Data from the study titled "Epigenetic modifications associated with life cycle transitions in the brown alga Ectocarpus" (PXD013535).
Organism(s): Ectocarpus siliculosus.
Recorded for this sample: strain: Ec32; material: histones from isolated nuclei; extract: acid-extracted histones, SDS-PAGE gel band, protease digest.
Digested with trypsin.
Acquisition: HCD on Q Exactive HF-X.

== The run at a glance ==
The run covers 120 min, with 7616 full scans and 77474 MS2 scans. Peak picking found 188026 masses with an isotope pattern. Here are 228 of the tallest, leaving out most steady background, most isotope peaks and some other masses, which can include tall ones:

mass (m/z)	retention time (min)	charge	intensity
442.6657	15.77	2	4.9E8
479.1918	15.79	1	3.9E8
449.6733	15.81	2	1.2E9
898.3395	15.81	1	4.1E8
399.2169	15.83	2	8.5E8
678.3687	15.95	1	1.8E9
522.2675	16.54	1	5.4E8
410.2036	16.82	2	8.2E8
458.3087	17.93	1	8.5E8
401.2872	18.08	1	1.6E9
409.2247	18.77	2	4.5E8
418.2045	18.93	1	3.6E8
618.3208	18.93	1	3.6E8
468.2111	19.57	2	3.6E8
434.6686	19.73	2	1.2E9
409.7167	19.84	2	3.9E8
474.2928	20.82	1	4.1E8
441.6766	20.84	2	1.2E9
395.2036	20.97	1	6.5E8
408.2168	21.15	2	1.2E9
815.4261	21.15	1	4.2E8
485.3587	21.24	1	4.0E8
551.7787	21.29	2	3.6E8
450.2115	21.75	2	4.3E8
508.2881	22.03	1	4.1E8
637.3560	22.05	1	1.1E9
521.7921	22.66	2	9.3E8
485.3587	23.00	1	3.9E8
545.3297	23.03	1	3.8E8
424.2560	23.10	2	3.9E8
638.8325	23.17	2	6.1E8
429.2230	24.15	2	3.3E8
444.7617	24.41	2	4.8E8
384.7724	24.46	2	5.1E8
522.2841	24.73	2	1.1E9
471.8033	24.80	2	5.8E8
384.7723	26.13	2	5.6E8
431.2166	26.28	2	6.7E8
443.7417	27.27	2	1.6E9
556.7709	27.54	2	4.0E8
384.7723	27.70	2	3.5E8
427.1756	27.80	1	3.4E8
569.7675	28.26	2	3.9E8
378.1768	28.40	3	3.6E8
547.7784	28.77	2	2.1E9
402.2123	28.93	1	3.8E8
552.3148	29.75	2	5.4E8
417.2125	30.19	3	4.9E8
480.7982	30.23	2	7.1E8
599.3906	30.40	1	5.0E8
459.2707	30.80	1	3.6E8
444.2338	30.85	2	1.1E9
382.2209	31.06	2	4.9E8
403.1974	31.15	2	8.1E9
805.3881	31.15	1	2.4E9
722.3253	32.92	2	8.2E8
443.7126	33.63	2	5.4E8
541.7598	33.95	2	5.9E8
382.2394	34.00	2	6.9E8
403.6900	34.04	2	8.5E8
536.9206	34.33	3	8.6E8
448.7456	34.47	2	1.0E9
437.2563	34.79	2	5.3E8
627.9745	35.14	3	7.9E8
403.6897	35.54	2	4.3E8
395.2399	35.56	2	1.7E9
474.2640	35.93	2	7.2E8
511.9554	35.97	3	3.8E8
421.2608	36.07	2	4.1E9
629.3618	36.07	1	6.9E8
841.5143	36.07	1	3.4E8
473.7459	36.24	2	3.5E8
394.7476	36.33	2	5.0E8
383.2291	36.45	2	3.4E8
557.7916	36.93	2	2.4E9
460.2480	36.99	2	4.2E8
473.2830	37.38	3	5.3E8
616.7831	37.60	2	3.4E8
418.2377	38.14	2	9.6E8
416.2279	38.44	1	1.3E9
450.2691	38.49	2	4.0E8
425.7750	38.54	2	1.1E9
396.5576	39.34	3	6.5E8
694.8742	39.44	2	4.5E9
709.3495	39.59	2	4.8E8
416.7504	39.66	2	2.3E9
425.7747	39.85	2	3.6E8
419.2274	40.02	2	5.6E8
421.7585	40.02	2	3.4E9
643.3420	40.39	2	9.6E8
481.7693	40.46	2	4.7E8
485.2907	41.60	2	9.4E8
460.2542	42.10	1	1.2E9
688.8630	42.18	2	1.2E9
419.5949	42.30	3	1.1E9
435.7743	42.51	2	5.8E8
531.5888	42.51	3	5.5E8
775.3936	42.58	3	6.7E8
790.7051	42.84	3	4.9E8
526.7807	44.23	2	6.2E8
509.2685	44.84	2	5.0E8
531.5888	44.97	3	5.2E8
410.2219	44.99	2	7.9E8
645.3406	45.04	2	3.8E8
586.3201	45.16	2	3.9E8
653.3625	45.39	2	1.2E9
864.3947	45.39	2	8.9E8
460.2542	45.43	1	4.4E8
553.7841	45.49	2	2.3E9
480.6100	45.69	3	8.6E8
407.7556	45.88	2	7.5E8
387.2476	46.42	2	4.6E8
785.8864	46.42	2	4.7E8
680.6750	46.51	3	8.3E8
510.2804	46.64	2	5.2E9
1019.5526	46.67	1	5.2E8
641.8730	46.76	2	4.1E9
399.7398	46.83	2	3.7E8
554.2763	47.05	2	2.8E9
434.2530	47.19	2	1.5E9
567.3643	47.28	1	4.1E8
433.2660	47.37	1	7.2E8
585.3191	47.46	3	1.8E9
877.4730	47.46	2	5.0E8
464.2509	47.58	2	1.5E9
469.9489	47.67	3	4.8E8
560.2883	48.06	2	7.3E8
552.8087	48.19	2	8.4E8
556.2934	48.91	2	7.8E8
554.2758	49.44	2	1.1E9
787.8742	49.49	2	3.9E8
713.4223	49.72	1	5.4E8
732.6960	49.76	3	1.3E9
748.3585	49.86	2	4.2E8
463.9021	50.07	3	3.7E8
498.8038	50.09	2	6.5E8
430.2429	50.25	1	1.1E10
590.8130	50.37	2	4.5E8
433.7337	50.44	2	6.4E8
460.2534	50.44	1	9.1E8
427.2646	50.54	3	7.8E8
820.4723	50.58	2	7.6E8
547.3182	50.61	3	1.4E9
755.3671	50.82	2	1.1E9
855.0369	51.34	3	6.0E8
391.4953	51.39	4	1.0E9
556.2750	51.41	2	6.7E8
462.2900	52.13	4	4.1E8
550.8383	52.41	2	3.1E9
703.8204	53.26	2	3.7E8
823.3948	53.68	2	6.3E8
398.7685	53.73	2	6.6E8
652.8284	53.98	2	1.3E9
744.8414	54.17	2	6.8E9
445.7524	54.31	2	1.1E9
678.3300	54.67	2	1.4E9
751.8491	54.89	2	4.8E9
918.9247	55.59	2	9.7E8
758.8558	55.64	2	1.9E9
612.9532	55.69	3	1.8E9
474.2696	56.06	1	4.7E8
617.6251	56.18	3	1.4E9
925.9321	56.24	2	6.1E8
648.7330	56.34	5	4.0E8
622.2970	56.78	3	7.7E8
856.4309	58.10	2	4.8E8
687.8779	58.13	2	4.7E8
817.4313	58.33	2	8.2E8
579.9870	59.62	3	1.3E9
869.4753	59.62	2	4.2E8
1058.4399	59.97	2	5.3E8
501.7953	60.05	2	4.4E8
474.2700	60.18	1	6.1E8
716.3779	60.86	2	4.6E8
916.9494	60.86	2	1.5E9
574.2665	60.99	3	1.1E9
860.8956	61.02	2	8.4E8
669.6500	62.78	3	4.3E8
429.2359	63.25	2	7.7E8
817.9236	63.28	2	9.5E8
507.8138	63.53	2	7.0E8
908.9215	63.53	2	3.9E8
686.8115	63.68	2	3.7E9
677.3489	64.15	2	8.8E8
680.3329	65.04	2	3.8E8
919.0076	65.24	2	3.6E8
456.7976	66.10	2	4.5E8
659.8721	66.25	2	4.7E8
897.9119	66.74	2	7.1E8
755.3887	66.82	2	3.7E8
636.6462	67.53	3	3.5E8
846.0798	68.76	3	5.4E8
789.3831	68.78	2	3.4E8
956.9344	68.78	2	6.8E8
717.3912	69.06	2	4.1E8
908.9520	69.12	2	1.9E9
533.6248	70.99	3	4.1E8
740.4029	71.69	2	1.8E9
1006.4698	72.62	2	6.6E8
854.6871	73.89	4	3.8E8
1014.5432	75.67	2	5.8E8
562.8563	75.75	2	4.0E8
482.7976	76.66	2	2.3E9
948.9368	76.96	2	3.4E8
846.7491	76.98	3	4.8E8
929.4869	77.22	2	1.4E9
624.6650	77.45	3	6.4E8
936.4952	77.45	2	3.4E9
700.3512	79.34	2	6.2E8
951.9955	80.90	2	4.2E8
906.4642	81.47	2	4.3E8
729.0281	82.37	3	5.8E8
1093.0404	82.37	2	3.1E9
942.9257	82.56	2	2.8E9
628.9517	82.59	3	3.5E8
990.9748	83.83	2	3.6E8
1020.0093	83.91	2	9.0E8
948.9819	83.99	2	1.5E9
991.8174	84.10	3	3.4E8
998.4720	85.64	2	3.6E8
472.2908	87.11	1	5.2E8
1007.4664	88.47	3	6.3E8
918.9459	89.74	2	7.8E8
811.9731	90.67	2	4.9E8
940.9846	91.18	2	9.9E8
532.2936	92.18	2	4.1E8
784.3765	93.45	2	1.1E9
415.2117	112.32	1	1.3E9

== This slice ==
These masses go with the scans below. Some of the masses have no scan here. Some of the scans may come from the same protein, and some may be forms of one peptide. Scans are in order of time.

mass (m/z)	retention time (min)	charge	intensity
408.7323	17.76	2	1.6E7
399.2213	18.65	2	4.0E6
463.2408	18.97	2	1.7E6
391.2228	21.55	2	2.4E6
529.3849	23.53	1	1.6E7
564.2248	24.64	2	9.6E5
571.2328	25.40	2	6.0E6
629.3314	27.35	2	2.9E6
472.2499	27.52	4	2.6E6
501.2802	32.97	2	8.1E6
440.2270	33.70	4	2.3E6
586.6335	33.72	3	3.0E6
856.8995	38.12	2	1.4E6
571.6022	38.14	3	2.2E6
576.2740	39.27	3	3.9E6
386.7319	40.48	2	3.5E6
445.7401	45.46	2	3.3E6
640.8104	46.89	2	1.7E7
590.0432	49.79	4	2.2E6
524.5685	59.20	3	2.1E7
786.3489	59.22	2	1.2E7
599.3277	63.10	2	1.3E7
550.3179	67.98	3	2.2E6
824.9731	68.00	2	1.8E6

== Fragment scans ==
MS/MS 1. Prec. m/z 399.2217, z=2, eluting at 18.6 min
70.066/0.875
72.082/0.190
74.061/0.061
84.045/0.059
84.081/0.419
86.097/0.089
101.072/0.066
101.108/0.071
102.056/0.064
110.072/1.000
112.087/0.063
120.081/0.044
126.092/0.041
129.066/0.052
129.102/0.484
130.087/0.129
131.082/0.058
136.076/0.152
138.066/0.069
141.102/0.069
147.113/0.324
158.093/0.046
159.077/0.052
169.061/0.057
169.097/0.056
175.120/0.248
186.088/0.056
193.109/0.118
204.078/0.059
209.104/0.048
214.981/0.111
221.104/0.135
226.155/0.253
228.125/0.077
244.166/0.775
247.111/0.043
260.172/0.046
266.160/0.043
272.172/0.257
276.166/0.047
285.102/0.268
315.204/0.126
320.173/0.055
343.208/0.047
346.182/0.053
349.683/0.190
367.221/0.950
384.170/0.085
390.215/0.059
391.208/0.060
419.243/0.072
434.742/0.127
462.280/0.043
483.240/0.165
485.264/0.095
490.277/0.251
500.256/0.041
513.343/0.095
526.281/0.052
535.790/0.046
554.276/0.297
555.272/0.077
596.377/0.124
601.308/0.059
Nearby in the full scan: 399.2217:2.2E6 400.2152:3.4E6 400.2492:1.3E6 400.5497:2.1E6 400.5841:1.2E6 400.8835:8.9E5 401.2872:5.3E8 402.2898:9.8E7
Marked peaks: y1 +K = 147.113 | y2 +P = 244.166 | y3 +A = 315.204 | y5 +VV = 513.343 | b2 +HM(+15.99) = 285.102 | b3 +V = 384.170 | b4 +V = 483.240 | b5 +A = 554.276 | y1-H2O = 129.102 | y1-NH3 = 130.087 | y2-H2O = 226.155 | y6-CH4SO = 596.377 | b2-CH4SO = 221.104 | b3-CH4SO = 320.173 | b4-CH4SO = 419.243 | b5-CH4SO = 490.277 | a5 = 526.281 | p-CH4SO++ = 367.221 | p-H2O++ = 390.215 | int(AP-CO) = 141.102 | int(AP) = 169.097 | int(M(+15.99)V) = 247.111 | int(M(+15.99)VV) = 346.182 | imm. P = 70.066 | imm. V = 72.082 | imm. K-NH3 = 84.081 | imm. K = 101.108 | imm. H = 110.072
Best match: HM(+15.99)VVAPK
ID confidence: 99%
Runners-up: none in contention

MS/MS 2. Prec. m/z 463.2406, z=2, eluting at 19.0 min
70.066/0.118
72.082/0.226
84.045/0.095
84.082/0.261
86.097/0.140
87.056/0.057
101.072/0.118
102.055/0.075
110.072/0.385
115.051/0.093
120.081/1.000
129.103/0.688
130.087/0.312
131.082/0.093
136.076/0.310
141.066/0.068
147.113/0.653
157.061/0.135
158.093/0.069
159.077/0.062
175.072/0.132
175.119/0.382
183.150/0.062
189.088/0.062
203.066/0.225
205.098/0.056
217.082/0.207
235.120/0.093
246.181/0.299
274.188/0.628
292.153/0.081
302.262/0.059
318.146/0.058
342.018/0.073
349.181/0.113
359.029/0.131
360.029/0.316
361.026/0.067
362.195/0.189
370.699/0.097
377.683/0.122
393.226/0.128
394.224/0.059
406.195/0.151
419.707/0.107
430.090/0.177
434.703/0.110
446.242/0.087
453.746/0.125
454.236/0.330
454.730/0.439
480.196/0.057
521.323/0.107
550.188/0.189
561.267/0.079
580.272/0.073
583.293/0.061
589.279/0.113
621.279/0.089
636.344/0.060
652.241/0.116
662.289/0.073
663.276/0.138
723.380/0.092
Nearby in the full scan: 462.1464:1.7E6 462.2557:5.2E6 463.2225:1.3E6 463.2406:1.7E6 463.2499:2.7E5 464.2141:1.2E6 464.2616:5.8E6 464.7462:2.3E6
Marked peaks: y1 +K = 147.113 | y2 +V = 246.181 | y6++ = 370.699 | y1-H2O = 129.103 | y1-NH3 = 130.087 | y6-NH3 = 723.380 | b5-NH3 = 550.188 | b6-H2O = 662.289 | b6-NH3 = 663.276 | a1 = 101.072 | a2 = 158.093 | p-H2O++ = 454.236 | p-NH3++ = 454.730 | imm. V = 72.082 | imm. E-H2O = 84.045 | imm. K-NH3 = 84.082 | imm. L/I = 86.097 | imm. E = 102.055 | imm. H = 110.072
Best match: QGHDEIVK
ID confidence: 90%
Runners-up: none in contention

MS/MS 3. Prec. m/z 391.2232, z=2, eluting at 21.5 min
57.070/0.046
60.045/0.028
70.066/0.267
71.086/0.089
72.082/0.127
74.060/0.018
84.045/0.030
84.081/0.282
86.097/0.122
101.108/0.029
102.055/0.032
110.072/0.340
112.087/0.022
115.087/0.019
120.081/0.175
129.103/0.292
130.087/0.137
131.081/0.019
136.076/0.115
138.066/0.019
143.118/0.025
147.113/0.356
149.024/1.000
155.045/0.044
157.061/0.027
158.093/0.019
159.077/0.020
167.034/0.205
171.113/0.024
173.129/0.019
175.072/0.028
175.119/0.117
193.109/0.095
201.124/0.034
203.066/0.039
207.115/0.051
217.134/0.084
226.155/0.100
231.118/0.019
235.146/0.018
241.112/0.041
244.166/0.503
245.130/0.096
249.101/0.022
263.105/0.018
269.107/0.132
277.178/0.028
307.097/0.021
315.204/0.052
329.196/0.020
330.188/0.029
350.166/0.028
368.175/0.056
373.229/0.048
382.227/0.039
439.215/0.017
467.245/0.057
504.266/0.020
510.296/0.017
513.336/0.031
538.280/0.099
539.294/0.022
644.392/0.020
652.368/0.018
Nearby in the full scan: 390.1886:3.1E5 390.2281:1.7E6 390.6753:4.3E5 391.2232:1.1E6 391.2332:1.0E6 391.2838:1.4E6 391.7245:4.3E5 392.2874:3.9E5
Relative to scan 1, this peptide measures about 16.00 Da lighter. The peaks in common include that scan's y1, y2, y3 and y5. Shifted by that mass: that scan's b2 to 269.107, b3 to 368.175, b4 to 467.245, b5 to 538.280.
Marked peaks: y1 +K = 147.113 | y2 +P = 244.166 | y3 +A = 315.204 | y5 +VV = 513.336 | b2 +HM = 269.107 | b3 +V = 368.175 | b4 +V = 467.245 | b5 +A = 538.280 | y1-H2O = 129.103 | y1-NH3 = 130.087 | y2-H2O = 226.155 | b3-H2O = 350.166 | a2 = 241.112 | imm. P = 70.066 | imm. V = 72.082 | imm. K-NH3 = 84.081 | imm. K = 101.108 | imm. H = 110.072
Best match: HMVVAPK
ID confidence: 99%
Runners-up: none in contention

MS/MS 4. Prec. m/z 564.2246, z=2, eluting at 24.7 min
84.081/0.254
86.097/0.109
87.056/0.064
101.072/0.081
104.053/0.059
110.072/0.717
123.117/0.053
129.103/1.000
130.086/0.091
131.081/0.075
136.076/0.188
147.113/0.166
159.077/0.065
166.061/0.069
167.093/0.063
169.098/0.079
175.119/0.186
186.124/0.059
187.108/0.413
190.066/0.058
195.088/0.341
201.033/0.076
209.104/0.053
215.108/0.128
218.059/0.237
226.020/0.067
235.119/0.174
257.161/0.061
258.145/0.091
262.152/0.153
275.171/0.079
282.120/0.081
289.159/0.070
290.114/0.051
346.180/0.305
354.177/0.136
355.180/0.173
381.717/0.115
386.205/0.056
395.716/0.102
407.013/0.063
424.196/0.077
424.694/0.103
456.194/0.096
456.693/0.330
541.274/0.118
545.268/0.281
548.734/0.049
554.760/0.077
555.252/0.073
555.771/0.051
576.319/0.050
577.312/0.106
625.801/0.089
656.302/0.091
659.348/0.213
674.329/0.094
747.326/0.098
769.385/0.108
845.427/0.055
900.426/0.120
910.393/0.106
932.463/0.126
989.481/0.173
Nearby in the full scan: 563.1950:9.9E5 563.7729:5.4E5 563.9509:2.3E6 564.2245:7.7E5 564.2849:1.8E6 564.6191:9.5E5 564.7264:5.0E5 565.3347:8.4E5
Marked peaks: y1 +R = 175.119 | y2 +S = 262.152 | y5 +PAD = 545.268 | y7 +SD = 747.326 | y8 +Y = 910.393 | b2 +GC(+57.02) = 218.059 | a2 = 190.066 | imm. Y = 136.076
Best match: GC(+57.02)YSDPADSR
ID confidence: 85%
Runners-up: something else - 15%
Probable second peptide in the scan: HGSWPSNSVR (2+, m/z 563.77): b2 = 195.088 | b3 = 282.120 | y6 = 659.348 | y7 = 845.427 | y8 = 932.463 | y9 = 989.481

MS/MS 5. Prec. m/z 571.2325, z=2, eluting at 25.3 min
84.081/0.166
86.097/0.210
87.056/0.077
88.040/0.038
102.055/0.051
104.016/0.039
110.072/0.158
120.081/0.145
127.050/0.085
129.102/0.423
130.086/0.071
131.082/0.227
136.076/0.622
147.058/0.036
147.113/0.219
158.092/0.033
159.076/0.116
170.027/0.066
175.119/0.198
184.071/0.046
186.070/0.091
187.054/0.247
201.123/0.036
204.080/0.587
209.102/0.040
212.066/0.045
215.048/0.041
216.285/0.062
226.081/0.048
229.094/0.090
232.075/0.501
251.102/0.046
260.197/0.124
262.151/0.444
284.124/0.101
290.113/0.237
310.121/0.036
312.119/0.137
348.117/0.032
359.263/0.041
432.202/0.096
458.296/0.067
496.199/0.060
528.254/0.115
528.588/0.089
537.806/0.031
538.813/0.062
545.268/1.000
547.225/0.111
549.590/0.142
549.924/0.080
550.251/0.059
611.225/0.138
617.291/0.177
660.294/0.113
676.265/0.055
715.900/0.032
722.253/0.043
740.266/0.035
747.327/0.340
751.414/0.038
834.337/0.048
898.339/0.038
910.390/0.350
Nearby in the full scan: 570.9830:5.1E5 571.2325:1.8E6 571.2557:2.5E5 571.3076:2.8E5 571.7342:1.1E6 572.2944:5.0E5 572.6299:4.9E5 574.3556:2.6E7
Against scan 4, the neutral mass is about 14.02 Da heavier. Shared peaks include that scan's y1, y2, y5, y7 and y8. Shifted by that mass: scan 4's b2 to 232.075.
Marked peaks: y1 +R = 175.119 | y2 +S = 262.151 | y5 +PAD = 545.268 | y6 +D = 660.294 | y7 +S = 747.327 | y8 +Y = 910.390 | b2 +GC(+71.04) = 232.075 | y1-NH3 = 158.092 | a2 = 204.080 | int(YS) = 251.102 | int(DPA) = 284.124 | imm. D = 88.040 | imm. Y = 136.076
Best match: GC(+71.04)YSDPADSR
ID confidence: 75%
Runners-up: something else - 25%

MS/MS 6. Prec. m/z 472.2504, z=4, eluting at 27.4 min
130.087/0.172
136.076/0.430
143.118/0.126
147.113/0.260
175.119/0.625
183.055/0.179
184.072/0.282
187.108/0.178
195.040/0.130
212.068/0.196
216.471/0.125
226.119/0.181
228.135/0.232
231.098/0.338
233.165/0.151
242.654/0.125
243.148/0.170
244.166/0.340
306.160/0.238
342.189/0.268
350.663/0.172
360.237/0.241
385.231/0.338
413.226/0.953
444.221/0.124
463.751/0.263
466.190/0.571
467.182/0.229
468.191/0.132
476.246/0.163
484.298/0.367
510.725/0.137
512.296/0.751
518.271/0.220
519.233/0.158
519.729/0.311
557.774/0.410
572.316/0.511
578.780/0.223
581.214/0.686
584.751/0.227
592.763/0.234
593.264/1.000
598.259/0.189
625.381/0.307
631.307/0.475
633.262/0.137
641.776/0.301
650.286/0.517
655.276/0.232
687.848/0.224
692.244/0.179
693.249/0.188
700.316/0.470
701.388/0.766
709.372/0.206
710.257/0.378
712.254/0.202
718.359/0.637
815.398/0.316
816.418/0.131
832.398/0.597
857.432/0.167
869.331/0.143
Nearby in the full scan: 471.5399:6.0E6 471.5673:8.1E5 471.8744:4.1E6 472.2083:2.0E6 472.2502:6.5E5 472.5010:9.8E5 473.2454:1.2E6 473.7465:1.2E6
Marked peaks: y1 +K = 147.113 | y3 +GR = 360.237 | y5 +PD = 572.316 | y6 +H = 709.372 | y8++ +NQ = 476.246 | y9++ +Y = 557.774 | y10++ +F = 631.307 | y11++ +L = 687.848 | b3 +RGQ = 342.189 | b4 +A = 413.226 | b5 +V = 512.296 | b6 +L = 625.381 | y1-NH3 = 130.087 | a4 = 385.231 | a5 = 484.298 | imm. Y = 136.076
Best match: RGQAVLFYNQHPDGRK
ID confidence: 99%
Runners-up: none in contention

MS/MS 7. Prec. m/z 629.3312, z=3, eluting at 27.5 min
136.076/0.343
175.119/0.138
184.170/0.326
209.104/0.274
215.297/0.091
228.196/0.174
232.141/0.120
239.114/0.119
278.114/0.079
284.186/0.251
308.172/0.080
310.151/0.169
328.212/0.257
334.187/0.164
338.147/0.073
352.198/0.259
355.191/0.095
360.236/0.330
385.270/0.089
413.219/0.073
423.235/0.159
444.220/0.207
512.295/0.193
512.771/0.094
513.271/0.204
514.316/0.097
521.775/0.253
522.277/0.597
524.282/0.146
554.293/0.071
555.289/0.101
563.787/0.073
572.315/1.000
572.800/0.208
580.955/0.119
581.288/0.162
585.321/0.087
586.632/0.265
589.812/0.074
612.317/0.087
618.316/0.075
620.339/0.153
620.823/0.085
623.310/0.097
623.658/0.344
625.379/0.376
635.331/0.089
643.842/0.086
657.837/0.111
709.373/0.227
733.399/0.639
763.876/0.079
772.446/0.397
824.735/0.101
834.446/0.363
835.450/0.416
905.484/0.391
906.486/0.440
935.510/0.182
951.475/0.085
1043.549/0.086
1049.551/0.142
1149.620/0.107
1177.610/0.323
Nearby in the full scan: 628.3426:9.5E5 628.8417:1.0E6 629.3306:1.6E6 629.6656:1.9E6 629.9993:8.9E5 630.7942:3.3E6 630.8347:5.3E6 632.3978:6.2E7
The same neutral mass as scan 6, in a different charge state and at about the same time. Shared peaks include that scan's b5, b6, y3, y5 and y6.
Marked peaks: y3 +GRK = 360.236 | y5 +PD = 572.315 | y6 +H = 709.373 | y6++ = 355.191 | y8 +NQ = 951.475 | b5 = 512.295 | b6 +L = 625.379 | b7 +F = 772.446 | b8 +Y = 935.510 | b9 +N = 1049.551 | b10 +Q = 1177.610 | b11++ +H = 657.837 | b13++ +PD = 763.876 | y5-NH3 = 555.289 | a10 = 1149.620 | p-NH3+++ = 623.658 | imm. Y = 136.076
Best match: RGQAVLFYNQHPDGRK
ID confidence: 99%
Runners-up: none in contention
Probable second peptide in the scan: ITHATPAGVYAR (2+, m/z 628.84): y1 = 175.119 | b3 = 352.198 | b4 = 423.235 | b5 = 524.282 | y7 = 733.399 | y8 = 834.446 | y9 = 905.484

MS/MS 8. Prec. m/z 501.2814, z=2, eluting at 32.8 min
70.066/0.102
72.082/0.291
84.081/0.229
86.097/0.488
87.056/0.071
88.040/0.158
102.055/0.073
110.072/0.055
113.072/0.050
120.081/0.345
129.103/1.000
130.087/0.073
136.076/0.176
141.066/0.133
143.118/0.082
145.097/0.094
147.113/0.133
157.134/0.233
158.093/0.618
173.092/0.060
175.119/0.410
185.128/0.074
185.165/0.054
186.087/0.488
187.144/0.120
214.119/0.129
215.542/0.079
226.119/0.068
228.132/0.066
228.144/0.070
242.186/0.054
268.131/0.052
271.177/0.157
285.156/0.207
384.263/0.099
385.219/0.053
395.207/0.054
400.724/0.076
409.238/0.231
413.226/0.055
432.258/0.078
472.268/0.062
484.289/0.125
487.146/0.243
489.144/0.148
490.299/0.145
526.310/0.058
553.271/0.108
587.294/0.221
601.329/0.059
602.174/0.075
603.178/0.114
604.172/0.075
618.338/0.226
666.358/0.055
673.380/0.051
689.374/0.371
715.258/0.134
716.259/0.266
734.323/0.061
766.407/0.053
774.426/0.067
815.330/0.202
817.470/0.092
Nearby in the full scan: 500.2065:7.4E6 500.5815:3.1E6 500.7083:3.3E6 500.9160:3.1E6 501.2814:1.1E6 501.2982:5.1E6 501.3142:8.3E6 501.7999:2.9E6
Marked peaks: y1 +R = 175.119 | y3 +TH = 413.226 | y4 +L = 526.310 | y5 +F = 673.380 | y6 +T = 774.426 | b2 +IN = 228.132 | y1-NH3 = 158.093 | imm. L/I = 86.097 | imm. N = 87.056 | imm. H = 110.072 | imm. F = 120.081
Best match: INTFLTHR
ID confidence: 75%
Runners-up: something else - 25%
Probable second peptide in the scan: RAPFDM(+15.99)FEGGTKK (3+, m/z 500.58): y1 = 147.113 | b2 = 228.144 | b4 = 472.268 | y5 = 490.299 | b5 = 587.294 | y7 = 766.407

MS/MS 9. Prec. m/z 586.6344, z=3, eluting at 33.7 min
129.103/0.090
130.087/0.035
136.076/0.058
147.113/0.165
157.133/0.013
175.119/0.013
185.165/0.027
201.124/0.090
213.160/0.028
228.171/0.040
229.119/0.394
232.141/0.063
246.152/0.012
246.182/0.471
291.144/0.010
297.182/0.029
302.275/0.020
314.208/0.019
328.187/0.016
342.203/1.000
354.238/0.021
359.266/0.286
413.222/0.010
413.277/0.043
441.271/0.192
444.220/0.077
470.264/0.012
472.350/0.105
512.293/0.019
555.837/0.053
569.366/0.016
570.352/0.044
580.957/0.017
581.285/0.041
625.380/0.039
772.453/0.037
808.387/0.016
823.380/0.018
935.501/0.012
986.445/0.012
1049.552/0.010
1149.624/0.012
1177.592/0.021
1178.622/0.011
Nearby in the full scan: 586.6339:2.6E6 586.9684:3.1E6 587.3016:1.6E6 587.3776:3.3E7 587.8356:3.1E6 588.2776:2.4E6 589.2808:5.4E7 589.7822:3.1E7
Relative to scan 7, the neutral mass is about 128.09 Da lighter. The peaks in common include that scan's b5, b6, b7, b8 and b9. Moved by the same mass, divided by the ion's charge: scan 7's y3 to 232.141 (y2 here), y5 to 444.220 (y4 here), y6 to 581.285 (y5 here), y6++ to 291.144 (y5++ here), y8 to 823.380 (y7 here).
Marked peaks: y1 +R = 175.119 | y2 +G = 232.141 | y4 +PD = 444.220 | y5 +H = 581.285 | y5++ = 291.144 | y7 +NQ = 823.380 | y8 +Y = 986.445 | b4 = 413.222 | b5 +V = 512.293 | b6 +L = 625.380 | b7 +F = 772.453 | b8 +Y = 935.501 | b9 +N = 1049.552 | p-NH3+++ = 580.957 | imm. Y = 136.076
Best match: RGQAVLFYNQHPDGR
ID confidence: 90%
Runners-up: none in contention

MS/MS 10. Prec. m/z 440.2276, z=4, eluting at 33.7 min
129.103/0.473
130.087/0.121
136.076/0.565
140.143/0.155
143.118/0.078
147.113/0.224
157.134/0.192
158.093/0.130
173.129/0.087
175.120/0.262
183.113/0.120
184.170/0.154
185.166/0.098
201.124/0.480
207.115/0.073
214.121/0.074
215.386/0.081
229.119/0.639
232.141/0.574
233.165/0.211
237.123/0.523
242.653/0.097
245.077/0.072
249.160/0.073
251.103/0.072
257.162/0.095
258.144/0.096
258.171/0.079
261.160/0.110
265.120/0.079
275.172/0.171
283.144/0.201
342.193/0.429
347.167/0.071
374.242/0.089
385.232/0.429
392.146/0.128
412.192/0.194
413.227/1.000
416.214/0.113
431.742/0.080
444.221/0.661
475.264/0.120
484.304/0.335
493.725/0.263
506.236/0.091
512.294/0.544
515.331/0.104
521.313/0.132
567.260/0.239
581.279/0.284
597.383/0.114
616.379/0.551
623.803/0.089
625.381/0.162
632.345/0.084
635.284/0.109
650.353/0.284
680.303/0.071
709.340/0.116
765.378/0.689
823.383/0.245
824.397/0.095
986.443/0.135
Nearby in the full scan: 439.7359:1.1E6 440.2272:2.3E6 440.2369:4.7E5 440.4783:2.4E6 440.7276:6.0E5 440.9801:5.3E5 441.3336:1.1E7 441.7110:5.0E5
The same neutral mass as scan 9, in a different charge state and at about the same time. Shared peaks include scan 9's b5, b6, y1, y2, y4, y5, y7 and y8.
Marked peaks: y1 +R = 175.120 | y2 +G = 232.141 | y3 +D = 347.167 | y4 +P = 444.221 | y5 +H = 581.279 | y6 +Q = 709.340 | y7 +N = 823.383 | y7++ = 412.192 | y8 +Y = 986.443 | y8++ = 493.725 | y9++ +F = 567.260 | y10++ +L = 623.803 | b3 +RGQ = 342.193 | b4 +A = 413.227 | b4++ = 207.115 | b5 +V = 512.294 | b6 +L = 625.381 | y1-NH3 = 158.093 | a4 = 385.232 | a6 = 597.383 | int(LF-CO) = 233.165 | int(LF) = 261.160 | imm. Y = 136.076
Best match: RGQAVLFYNQHPDGR
ID confidence: 99%
Runners-up: none in contention
Probable second peptide in the scan: IDEFVQK (2+, m/z 439.74): y1 = 147.113 | b2 = 229.119 | y2 = 275.172 | y3 = 374.242 | y4 = 521.313 | y5 = 650.353 | y6 = 765.378

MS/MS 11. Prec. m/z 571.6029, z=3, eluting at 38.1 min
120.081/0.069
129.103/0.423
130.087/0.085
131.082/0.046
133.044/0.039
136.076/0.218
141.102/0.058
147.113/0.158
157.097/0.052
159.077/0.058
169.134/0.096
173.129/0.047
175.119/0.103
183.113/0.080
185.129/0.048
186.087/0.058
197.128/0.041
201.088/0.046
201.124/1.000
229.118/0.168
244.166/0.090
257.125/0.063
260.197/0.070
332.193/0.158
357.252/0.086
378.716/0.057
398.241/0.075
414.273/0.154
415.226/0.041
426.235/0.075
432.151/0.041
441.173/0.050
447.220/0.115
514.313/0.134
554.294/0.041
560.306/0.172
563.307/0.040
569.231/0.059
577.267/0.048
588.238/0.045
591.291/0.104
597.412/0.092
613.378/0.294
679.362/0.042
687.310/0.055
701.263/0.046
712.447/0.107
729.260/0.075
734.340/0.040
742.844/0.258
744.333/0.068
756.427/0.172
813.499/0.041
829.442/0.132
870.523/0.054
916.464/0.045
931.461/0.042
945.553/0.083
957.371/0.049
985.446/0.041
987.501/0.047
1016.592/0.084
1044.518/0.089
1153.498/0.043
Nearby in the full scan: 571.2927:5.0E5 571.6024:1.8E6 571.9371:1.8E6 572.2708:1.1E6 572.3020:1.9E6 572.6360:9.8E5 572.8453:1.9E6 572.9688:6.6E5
Marked peaks: y1 +K = 147.113 | y3 +GQ = 332.193 | y4 +D = 447.220 | y5 +I = 560.306 | y7 +PV = 756.427 | y7++ = 378.716 | y8 +C(+57.02) = 916.464 | y9 +A = 987.501 | y10 +G = 1044.518 | y11++ +H = 591.291 | y14++ +SSE = 742.844 | b2 +DL = 229.118 | b9 = 957.371 | b11 +PV = 1153.498 | y1-H2O = 129.103 | y1-NH3 = 130.087 | a2 = 201.124 | int(PV-CO) = 169.134 | int(GQ) = 186.087 | int(PV) = 197.128 | int(SSEH) = 441.173 | imm. C(cam) = 133.044
Best match: DLSSEHGAC(+57.02)PVIDGQK
ID confidence: 99%
Runners-up: none in contention

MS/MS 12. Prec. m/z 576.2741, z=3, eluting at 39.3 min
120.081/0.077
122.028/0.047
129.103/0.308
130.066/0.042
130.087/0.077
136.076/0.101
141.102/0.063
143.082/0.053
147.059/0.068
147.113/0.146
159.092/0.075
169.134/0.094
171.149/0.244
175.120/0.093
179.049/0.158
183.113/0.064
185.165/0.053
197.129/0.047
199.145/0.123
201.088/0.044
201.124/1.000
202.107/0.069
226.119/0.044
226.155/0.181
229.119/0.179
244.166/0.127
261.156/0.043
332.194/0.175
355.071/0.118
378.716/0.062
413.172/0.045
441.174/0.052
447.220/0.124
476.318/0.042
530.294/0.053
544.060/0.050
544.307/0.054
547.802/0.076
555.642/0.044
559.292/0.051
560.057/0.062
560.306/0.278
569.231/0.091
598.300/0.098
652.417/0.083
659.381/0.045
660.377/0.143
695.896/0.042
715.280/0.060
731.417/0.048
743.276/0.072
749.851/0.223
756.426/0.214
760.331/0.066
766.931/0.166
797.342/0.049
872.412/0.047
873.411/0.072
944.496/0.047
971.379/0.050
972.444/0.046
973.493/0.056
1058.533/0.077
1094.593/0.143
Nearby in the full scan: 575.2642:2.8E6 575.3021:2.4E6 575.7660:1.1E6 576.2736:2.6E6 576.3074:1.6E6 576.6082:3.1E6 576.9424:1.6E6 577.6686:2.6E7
Against scan 11, the neutral mass is about 14.01 Da heavier. Shared peaks include scan 11's b2, y1, y3, y4, y5, y7 and y7++. Moved by the same mass, divided by the ion's charge: that scan's y10 to 1058.533, y11++ to 598.300, y14++ to 749.851.
Marked peaks: y1 +K = 147.113 | y3 +GQ = 332.194 | y4 +D = 447.220 | y5 +I = 560.306 | y7 +PV = 756.426 | y7++ = 378.716 | y10 +GAC(+71.04) = 1058.533 | y11++ +H = 598.300 | y14++ +SSE = 749.851 | b2 +DL = 229.119 | b8 = 797.342 | y1-H2O = 129.103 | y1-NH3 = 130.087 | a2 = 201.124 | int(PV-CO) = 169.134 | int(PV) = 197.129 | int(SSEH) = 441.174
Best match: DLSSEHGAC(+71.04)PVIDGQK
ID confidence: 75%
Runners-up: something else - 25%

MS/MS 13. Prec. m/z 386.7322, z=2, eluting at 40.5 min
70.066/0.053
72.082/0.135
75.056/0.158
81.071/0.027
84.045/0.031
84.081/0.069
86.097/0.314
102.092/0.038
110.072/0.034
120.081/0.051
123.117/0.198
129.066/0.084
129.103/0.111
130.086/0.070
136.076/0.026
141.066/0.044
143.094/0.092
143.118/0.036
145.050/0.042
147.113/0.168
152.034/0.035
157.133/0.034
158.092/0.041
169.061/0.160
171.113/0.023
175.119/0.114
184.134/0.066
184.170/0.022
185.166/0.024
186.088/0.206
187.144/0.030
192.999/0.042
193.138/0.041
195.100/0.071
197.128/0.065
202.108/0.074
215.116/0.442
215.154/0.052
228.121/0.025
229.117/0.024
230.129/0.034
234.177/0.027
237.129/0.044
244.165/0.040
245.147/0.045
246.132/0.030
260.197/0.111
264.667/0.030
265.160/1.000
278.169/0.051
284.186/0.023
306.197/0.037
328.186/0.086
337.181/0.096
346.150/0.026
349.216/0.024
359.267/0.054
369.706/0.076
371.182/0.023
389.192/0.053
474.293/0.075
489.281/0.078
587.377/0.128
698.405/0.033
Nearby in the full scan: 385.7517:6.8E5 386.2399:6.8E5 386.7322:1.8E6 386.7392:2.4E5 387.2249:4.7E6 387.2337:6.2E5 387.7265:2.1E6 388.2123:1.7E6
Marked peaks: y1 +K = 147.113 | y2 +L = 260.197 | y3 +V = 359.267 | y4 +D = 474.293 | y5 +L = 587.377 | b2 +GQ = 186.088 | y1-H2O = 129.103 | y1-NH3 = 130.086 | y6-NH3 = 698.405 | y6-H2O++ = 349.216 | b2-NH3 = 169.061 | a2 = 158.092 | int(LDV) = 328.186 | imm. V = 72.082 | imm. Q-NH3 = 84.045 | imm. K-NH3 = 84.081 | imm. L/I = 86.097
Best match: GQLDVLK
ID confidence: 99%
Runners-up: none in contention

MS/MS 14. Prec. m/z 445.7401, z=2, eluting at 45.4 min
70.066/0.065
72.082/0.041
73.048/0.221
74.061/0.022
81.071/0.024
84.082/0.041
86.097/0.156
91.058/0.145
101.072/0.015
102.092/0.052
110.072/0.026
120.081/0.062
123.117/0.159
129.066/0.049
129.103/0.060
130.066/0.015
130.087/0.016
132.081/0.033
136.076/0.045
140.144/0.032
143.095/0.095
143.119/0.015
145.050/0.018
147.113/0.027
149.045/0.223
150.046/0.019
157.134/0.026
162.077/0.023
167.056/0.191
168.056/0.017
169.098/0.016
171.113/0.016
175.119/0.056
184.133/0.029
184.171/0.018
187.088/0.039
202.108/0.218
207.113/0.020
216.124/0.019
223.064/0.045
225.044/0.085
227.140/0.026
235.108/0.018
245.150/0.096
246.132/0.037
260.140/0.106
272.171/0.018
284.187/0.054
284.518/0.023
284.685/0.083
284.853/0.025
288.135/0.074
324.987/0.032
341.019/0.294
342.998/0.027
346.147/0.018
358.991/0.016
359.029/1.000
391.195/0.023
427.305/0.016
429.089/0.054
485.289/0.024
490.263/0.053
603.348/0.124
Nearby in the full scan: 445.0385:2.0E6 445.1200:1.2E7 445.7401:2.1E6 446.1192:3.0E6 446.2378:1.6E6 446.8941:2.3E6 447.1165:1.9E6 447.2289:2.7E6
Marked peaks: y1 +R = 175.119 | y3 +SE = 391.195 | y4 +V = 490.263 | y5 +L = 603.348 | b2 +TW = 288.135 | a1 = 74.061 | a2 = 260.140 | imm. V = 72.082 | imm. L/I = 86.097
Best match: TWLVSER
ID confidence: 90%
Runners-up: none in contention

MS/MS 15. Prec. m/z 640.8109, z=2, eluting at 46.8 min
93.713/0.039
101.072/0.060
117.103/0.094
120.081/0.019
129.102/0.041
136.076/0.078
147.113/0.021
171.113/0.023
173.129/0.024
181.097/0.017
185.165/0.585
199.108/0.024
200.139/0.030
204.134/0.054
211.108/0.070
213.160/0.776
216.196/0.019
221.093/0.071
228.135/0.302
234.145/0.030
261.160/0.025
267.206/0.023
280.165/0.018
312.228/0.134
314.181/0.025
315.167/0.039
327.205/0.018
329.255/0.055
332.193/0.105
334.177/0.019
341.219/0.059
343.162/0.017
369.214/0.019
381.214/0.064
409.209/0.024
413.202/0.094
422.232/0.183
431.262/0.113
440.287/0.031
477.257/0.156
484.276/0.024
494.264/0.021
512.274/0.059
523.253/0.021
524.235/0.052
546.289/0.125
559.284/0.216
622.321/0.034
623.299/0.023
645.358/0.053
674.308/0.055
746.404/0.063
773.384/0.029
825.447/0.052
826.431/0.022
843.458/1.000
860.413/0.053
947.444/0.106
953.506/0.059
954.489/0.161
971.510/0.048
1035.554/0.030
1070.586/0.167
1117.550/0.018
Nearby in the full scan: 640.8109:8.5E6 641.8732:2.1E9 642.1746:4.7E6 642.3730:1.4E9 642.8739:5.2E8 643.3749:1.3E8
Marked peaks: y5 = 559.284 | y6 +D = 674.308 | y7 +V = 773.384 | y8 +S = 860.413 | y9 +S = 947.444 | y11 +GL = 1117.550 | b2 +YG = 221.093 | b3 +L = 334.177 | imm. Y = 136.076
Best match: YGLSSVDPETGR
ID confidence: 90%
Runners-up: none in contention

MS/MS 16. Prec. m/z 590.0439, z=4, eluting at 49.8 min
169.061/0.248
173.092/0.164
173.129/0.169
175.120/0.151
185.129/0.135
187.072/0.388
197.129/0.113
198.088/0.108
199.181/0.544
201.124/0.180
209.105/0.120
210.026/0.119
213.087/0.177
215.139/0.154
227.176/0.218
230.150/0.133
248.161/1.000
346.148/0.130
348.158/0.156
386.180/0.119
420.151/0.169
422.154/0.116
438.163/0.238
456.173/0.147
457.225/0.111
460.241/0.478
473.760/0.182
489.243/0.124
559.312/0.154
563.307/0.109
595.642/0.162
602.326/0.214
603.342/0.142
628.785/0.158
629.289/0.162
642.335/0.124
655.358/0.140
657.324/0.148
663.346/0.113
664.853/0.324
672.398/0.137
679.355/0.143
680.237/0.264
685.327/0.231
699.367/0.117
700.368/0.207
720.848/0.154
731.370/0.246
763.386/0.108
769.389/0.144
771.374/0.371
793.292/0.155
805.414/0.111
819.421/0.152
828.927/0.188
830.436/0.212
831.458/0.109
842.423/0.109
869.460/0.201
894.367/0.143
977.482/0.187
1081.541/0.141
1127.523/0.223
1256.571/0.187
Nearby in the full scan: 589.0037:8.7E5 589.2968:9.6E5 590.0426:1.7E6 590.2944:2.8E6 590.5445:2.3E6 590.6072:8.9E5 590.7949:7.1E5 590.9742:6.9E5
Marked peaks: y2 +TK = 248.161 | y4 +PD = 460.241 | y5 +V = 559.312 | y6 +L = 672.398 | y8++ +HH = 473.760 | y12++ = 664.853 | y13++ +A = 700.368 | y15++ +TH = 819.421 | y16+++ +F = 595.642 | b2 +EG = 187.072 | y2-H2O = 230.150 | y3-H2O++ = 173.092 | b2-H2O = 169.061 | b5-H2O = 456.173 | int(FTH) = 386.180
Best match: EGGETVFTHAPGIDHHLVPDTK
ID confidence: 90%
Runners-up: none in contention

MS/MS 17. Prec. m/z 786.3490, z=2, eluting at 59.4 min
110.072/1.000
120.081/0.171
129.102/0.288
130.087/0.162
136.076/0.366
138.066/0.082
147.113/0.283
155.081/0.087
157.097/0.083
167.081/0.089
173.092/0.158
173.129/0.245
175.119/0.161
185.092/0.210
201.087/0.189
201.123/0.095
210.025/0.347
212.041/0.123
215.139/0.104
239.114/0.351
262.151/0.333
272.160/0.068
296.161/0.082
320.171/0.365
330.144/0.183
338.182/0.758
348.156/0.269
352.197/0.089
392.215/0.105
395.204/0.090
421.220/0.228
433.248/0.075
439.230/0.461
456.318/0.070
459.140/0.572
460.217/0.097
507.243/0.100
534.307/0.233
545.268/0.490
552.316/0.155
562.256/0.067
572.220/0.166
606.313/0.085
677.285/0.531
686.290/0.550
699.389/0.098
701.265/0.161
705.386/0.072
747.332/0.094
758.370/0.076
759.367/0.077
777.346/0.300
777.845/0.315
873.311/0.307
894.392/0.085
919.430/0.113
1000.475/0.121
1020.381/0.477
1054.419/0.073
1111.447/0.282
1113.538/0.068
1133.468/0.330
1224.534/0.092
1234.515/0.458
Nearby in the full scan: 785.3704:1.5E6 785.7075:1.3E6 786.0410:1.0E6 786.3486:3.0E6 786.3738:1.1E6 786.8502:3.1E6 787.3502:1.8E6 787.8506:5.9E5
Marked peaks: y1 +R = 175.119 | y2 +S = 262.151 | y5 +PAD = 545.268 | y7 +SD = 747.332 | y8 +F = 894.392 | y9 +C(+57.02) = 1054.419 | y10 +G = 1111.447 | y11 +L = 1224.534 | b2 +PS = 185.092 | b3 +Y = 348.156 | b2-H2O = 167.081 | b3-H2O = 330.144 | a2 = 157.097 | p-H2O++ = 777.346 | imm. F = 120.081 | imm. Y = 136.076 | p-H2O++ iso1 = 777.845
Best match: PSYLGC(+57.02)FSDPADSR
ID confidence: 90%
Runners-up: none in contention

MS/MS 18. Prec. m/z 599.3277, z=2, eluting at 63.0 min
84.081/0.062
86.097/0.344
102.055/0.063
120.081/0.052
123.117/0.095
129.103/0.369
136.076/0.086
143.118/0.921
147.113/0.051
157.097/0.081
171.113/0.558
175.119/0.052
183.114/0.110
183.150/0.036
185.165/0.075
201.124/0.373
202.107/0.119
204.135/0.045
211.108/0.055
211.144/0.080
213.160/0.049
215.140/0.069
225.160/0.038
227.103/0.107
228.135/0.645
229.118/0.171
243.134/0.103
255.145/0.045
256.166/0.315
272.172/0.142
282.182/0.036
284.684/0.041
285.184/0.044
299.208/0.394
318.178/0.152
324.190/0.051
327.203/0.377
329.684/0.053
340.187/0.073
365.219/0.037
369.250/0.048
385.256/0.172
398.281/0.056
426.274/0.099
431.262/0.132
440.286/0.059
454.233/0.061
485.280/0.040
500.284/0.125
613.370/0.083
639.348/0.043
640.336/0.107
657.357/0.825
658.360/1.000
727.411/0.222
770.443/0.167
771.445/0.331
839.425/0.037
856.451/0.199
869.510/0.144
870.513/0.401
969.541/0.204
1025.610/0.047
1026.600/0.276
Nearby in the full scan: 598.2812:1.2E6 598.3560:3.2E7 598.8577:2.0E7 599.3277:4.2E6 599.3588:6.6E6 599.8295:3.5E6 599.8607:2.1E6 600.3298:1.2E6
Marked peaks: y1 +R = 175.119 | y2 +P = 272.172 | y3 +L = 385.256 | y4 +D = 500.284 | y5 +L = 613.370 | y6 +N = 727.411 | y7 +E = 856.451 | y8 +L = 969.541 | b2 +EV = 229.118 | y2-NH3 = 255.145 | y7-NH3 = 839.425 | b2-H2O = 211.108 | b3-H2O = 324.190 | a1 = 102.055 | a2 = 201.124 | imm. L/I = 86.097
Best match: EVLENLDLPR
ID confidence: 99%
Runners-up: none in contention
Probable second peptide in the scan: AVGVVIPELNGK (2+, m/z 598.36): y1 = 147.113 | b2 = 171.113 | y2 = 204.135 | b3 = 228.135 | y3 = 318.178 | b4 = 327.203 | b5 = 426.274 | y4 = 431.262 | y6 = 657.357 | y7 = 770.443 | y8 = 869.510

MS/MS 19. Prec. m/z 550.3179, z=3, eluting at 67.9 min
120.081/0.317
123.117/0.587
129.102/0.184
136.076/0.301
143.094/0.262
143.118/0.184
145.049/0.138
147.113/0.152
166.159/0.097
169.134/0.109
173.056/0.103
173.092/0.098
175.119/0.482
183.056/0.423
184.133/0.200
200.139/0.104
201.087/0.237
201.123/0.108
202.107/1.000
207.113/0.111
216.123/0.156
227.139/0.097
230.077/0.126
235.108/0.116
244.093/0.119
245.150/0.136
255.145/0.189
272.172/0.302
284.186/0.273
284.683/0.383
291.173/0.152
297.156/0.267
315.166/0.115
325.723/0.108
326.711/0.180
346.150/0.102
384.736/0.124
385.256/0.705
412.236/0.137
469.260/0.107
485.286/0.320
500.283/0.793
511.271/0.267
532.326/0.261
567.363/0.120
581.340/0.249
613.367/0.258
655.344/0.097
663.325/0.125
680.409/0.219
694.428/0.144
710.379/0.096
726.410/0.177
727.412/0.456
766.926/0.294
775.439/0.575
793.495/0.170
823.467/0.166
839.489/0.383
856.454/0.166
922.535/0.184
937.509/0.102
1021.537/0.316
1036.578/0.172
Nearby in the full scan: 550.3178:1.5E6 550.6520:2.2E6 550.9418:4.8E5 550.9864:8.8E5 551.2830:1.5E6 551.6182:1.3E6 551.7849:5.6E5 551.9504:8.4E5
Against scan 18, this peptide measures about 451.29 Da heavier. Shared peaks include scan 18's y1, y2, y3, y4, y5, y6 and y7. Shifted by that mass: scan 18's b2 to 680.409 (b6 here).
Marked peaks: y1 +R = 175.119 | y2 +P = 272.172 | y3 +L = 385.256 | y4 +D = 500.283 | y5 +L = 613.367 | y6 +N = 727.412 | y7 +E = 856.454 | y13++ = 775.439 | b5 = 581.340 | b5++ = 291.173 | b6 +V = 680.409 | b7 +L = 793.495 | b8 +E = 922.535 | b9 +N = 1036.578 | y2-NH3 = 255.145 | y6-NH3 = 710.379 | y13-NH3++ = 766.926 | a2 = 169.134 | int(PVREVL) = 694.428
Best match: VPVREVLENLDLPR
ID confidence: 99%
Runners-up: none in contention

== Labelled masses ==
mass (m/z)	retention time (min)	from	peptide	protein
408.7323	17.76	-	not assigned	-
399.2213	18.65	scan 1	HM(+15.99)VVAPK	Fe2OG dioxygenase domain-containing protein (D8LFE8)
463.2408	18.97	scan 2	QGHDEIVK	Uncharacterized protein (D7FSA7)
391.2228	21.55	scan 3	HMVVAPK	Fe2OG dioxygenase domain-containing protein (D8LFE8)
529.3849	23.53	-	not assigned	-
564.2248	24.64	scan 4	GC(+57.02)YSDPADSR	WSC domain-containing protein (D7FH79)
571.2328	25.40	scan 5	GC(+71.04)YSDPADSR (uncertain)	WSC domain-containing protein (D7FH79), if the peptide is right
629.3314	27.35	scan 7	RGQAVLFYNQHPDGRK	Fe2OG dioxygenase domain-containing protein (D8LFE8)
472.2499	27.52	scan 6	RGQAVLFYNQHPDGRK	Fe2OG dioxygenase domain-containing protein (D8LFE8)
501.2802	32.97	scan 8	INTFLTHR (uncertain)	Fe2OG dioxygenase domain-containing protein (D8LFE8), if the peptide is right
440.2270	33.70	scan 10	RGQAVLFYNQHPDGR	Fe2OG dioxygenase domain-containing protein (D8LFE8)
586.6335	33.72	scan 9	RGQAVLFYNQHPDGR	Fe2OG dioxygenase domain-containing protein (D8LFE8)
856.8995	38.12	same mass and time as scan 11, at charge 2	DLSSEHGAC(+57.02)PVIDGQK	Fe2OG dioxygenase domain-containing protein (D8LFE8)
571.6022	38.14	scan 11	DLSSEHGAC(+57.02)PVIDGQK	Fe2OG dioxygenase domain-containing protein (D8LFE8)
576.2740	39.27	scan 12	DLSSEHGAC(+71.04)PVIDGQK (uncertain)	Fe2OG dioxygenase domain-containing protein (D8LFE8), if the peptide is right
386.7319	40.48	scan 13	GQLDVLK	Uncharacterized protein (D7FSA7)
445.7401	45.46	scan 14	TWLVSER	Fe2OG dioxygenase domain-containing protein (D8LFE8)
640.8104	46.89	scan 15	YGLSSVDPETGR	Fe2OG dioxygenase domain-containing protein (D8LFE8)
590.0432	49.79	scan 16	EGGETVFTHAPGIDHHLVPDTK	Fe2OG dioxygenase domain-containing protein (D8LFE8)
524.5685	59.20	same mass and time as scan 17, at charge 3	PSYLGC(+57.02)FSDPADSR	WSC domain-containing protein (D7FH79)
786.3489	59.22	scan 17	PSYLGC(+57.02)FSDPADSR	WSC domain-containing protein (D7FH79)
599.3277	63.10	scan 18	EVLENLDLPR	Fe2OG dioxygenase domain-containing protein (D8LFE8)
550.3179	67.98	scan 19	VPVREVLENLDLPR	Fe2OG dioxygenase domain-containing protein (D8LFE8)
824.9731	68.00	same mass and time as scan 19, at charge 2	VPVREVLENLDLPR	Fe2OG dioxygenase domain-containing protein (D8LFE8)

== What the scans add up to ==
- Scans 1, 3, 6, 7, 9, 10, 11, 14, 15, 16, 18 and 19: 9 peptides of Fe2OG dioxygenase domain-containing protein (Esi_0148_0058, D8LFE8). These scans cover residues 346-381, 395-433, 446-457 and 528-534 of its 548 residues. Scans 8 and 12 may belong here too.
- Scans 2 and 13: 2 peptides of Uncharacterized protein (Esi_0230_0018, D7FSA7). These scans cover residues 12-18 and 148-155 of its 181 residues.
- Scans 4 and 17: 2 peptides of WSC domain-containing protein (Esi_0106_0009, D7FH79). These scans cover residues 14-27 and 108-117 of its 433 residues. Scan 5 may belong here too.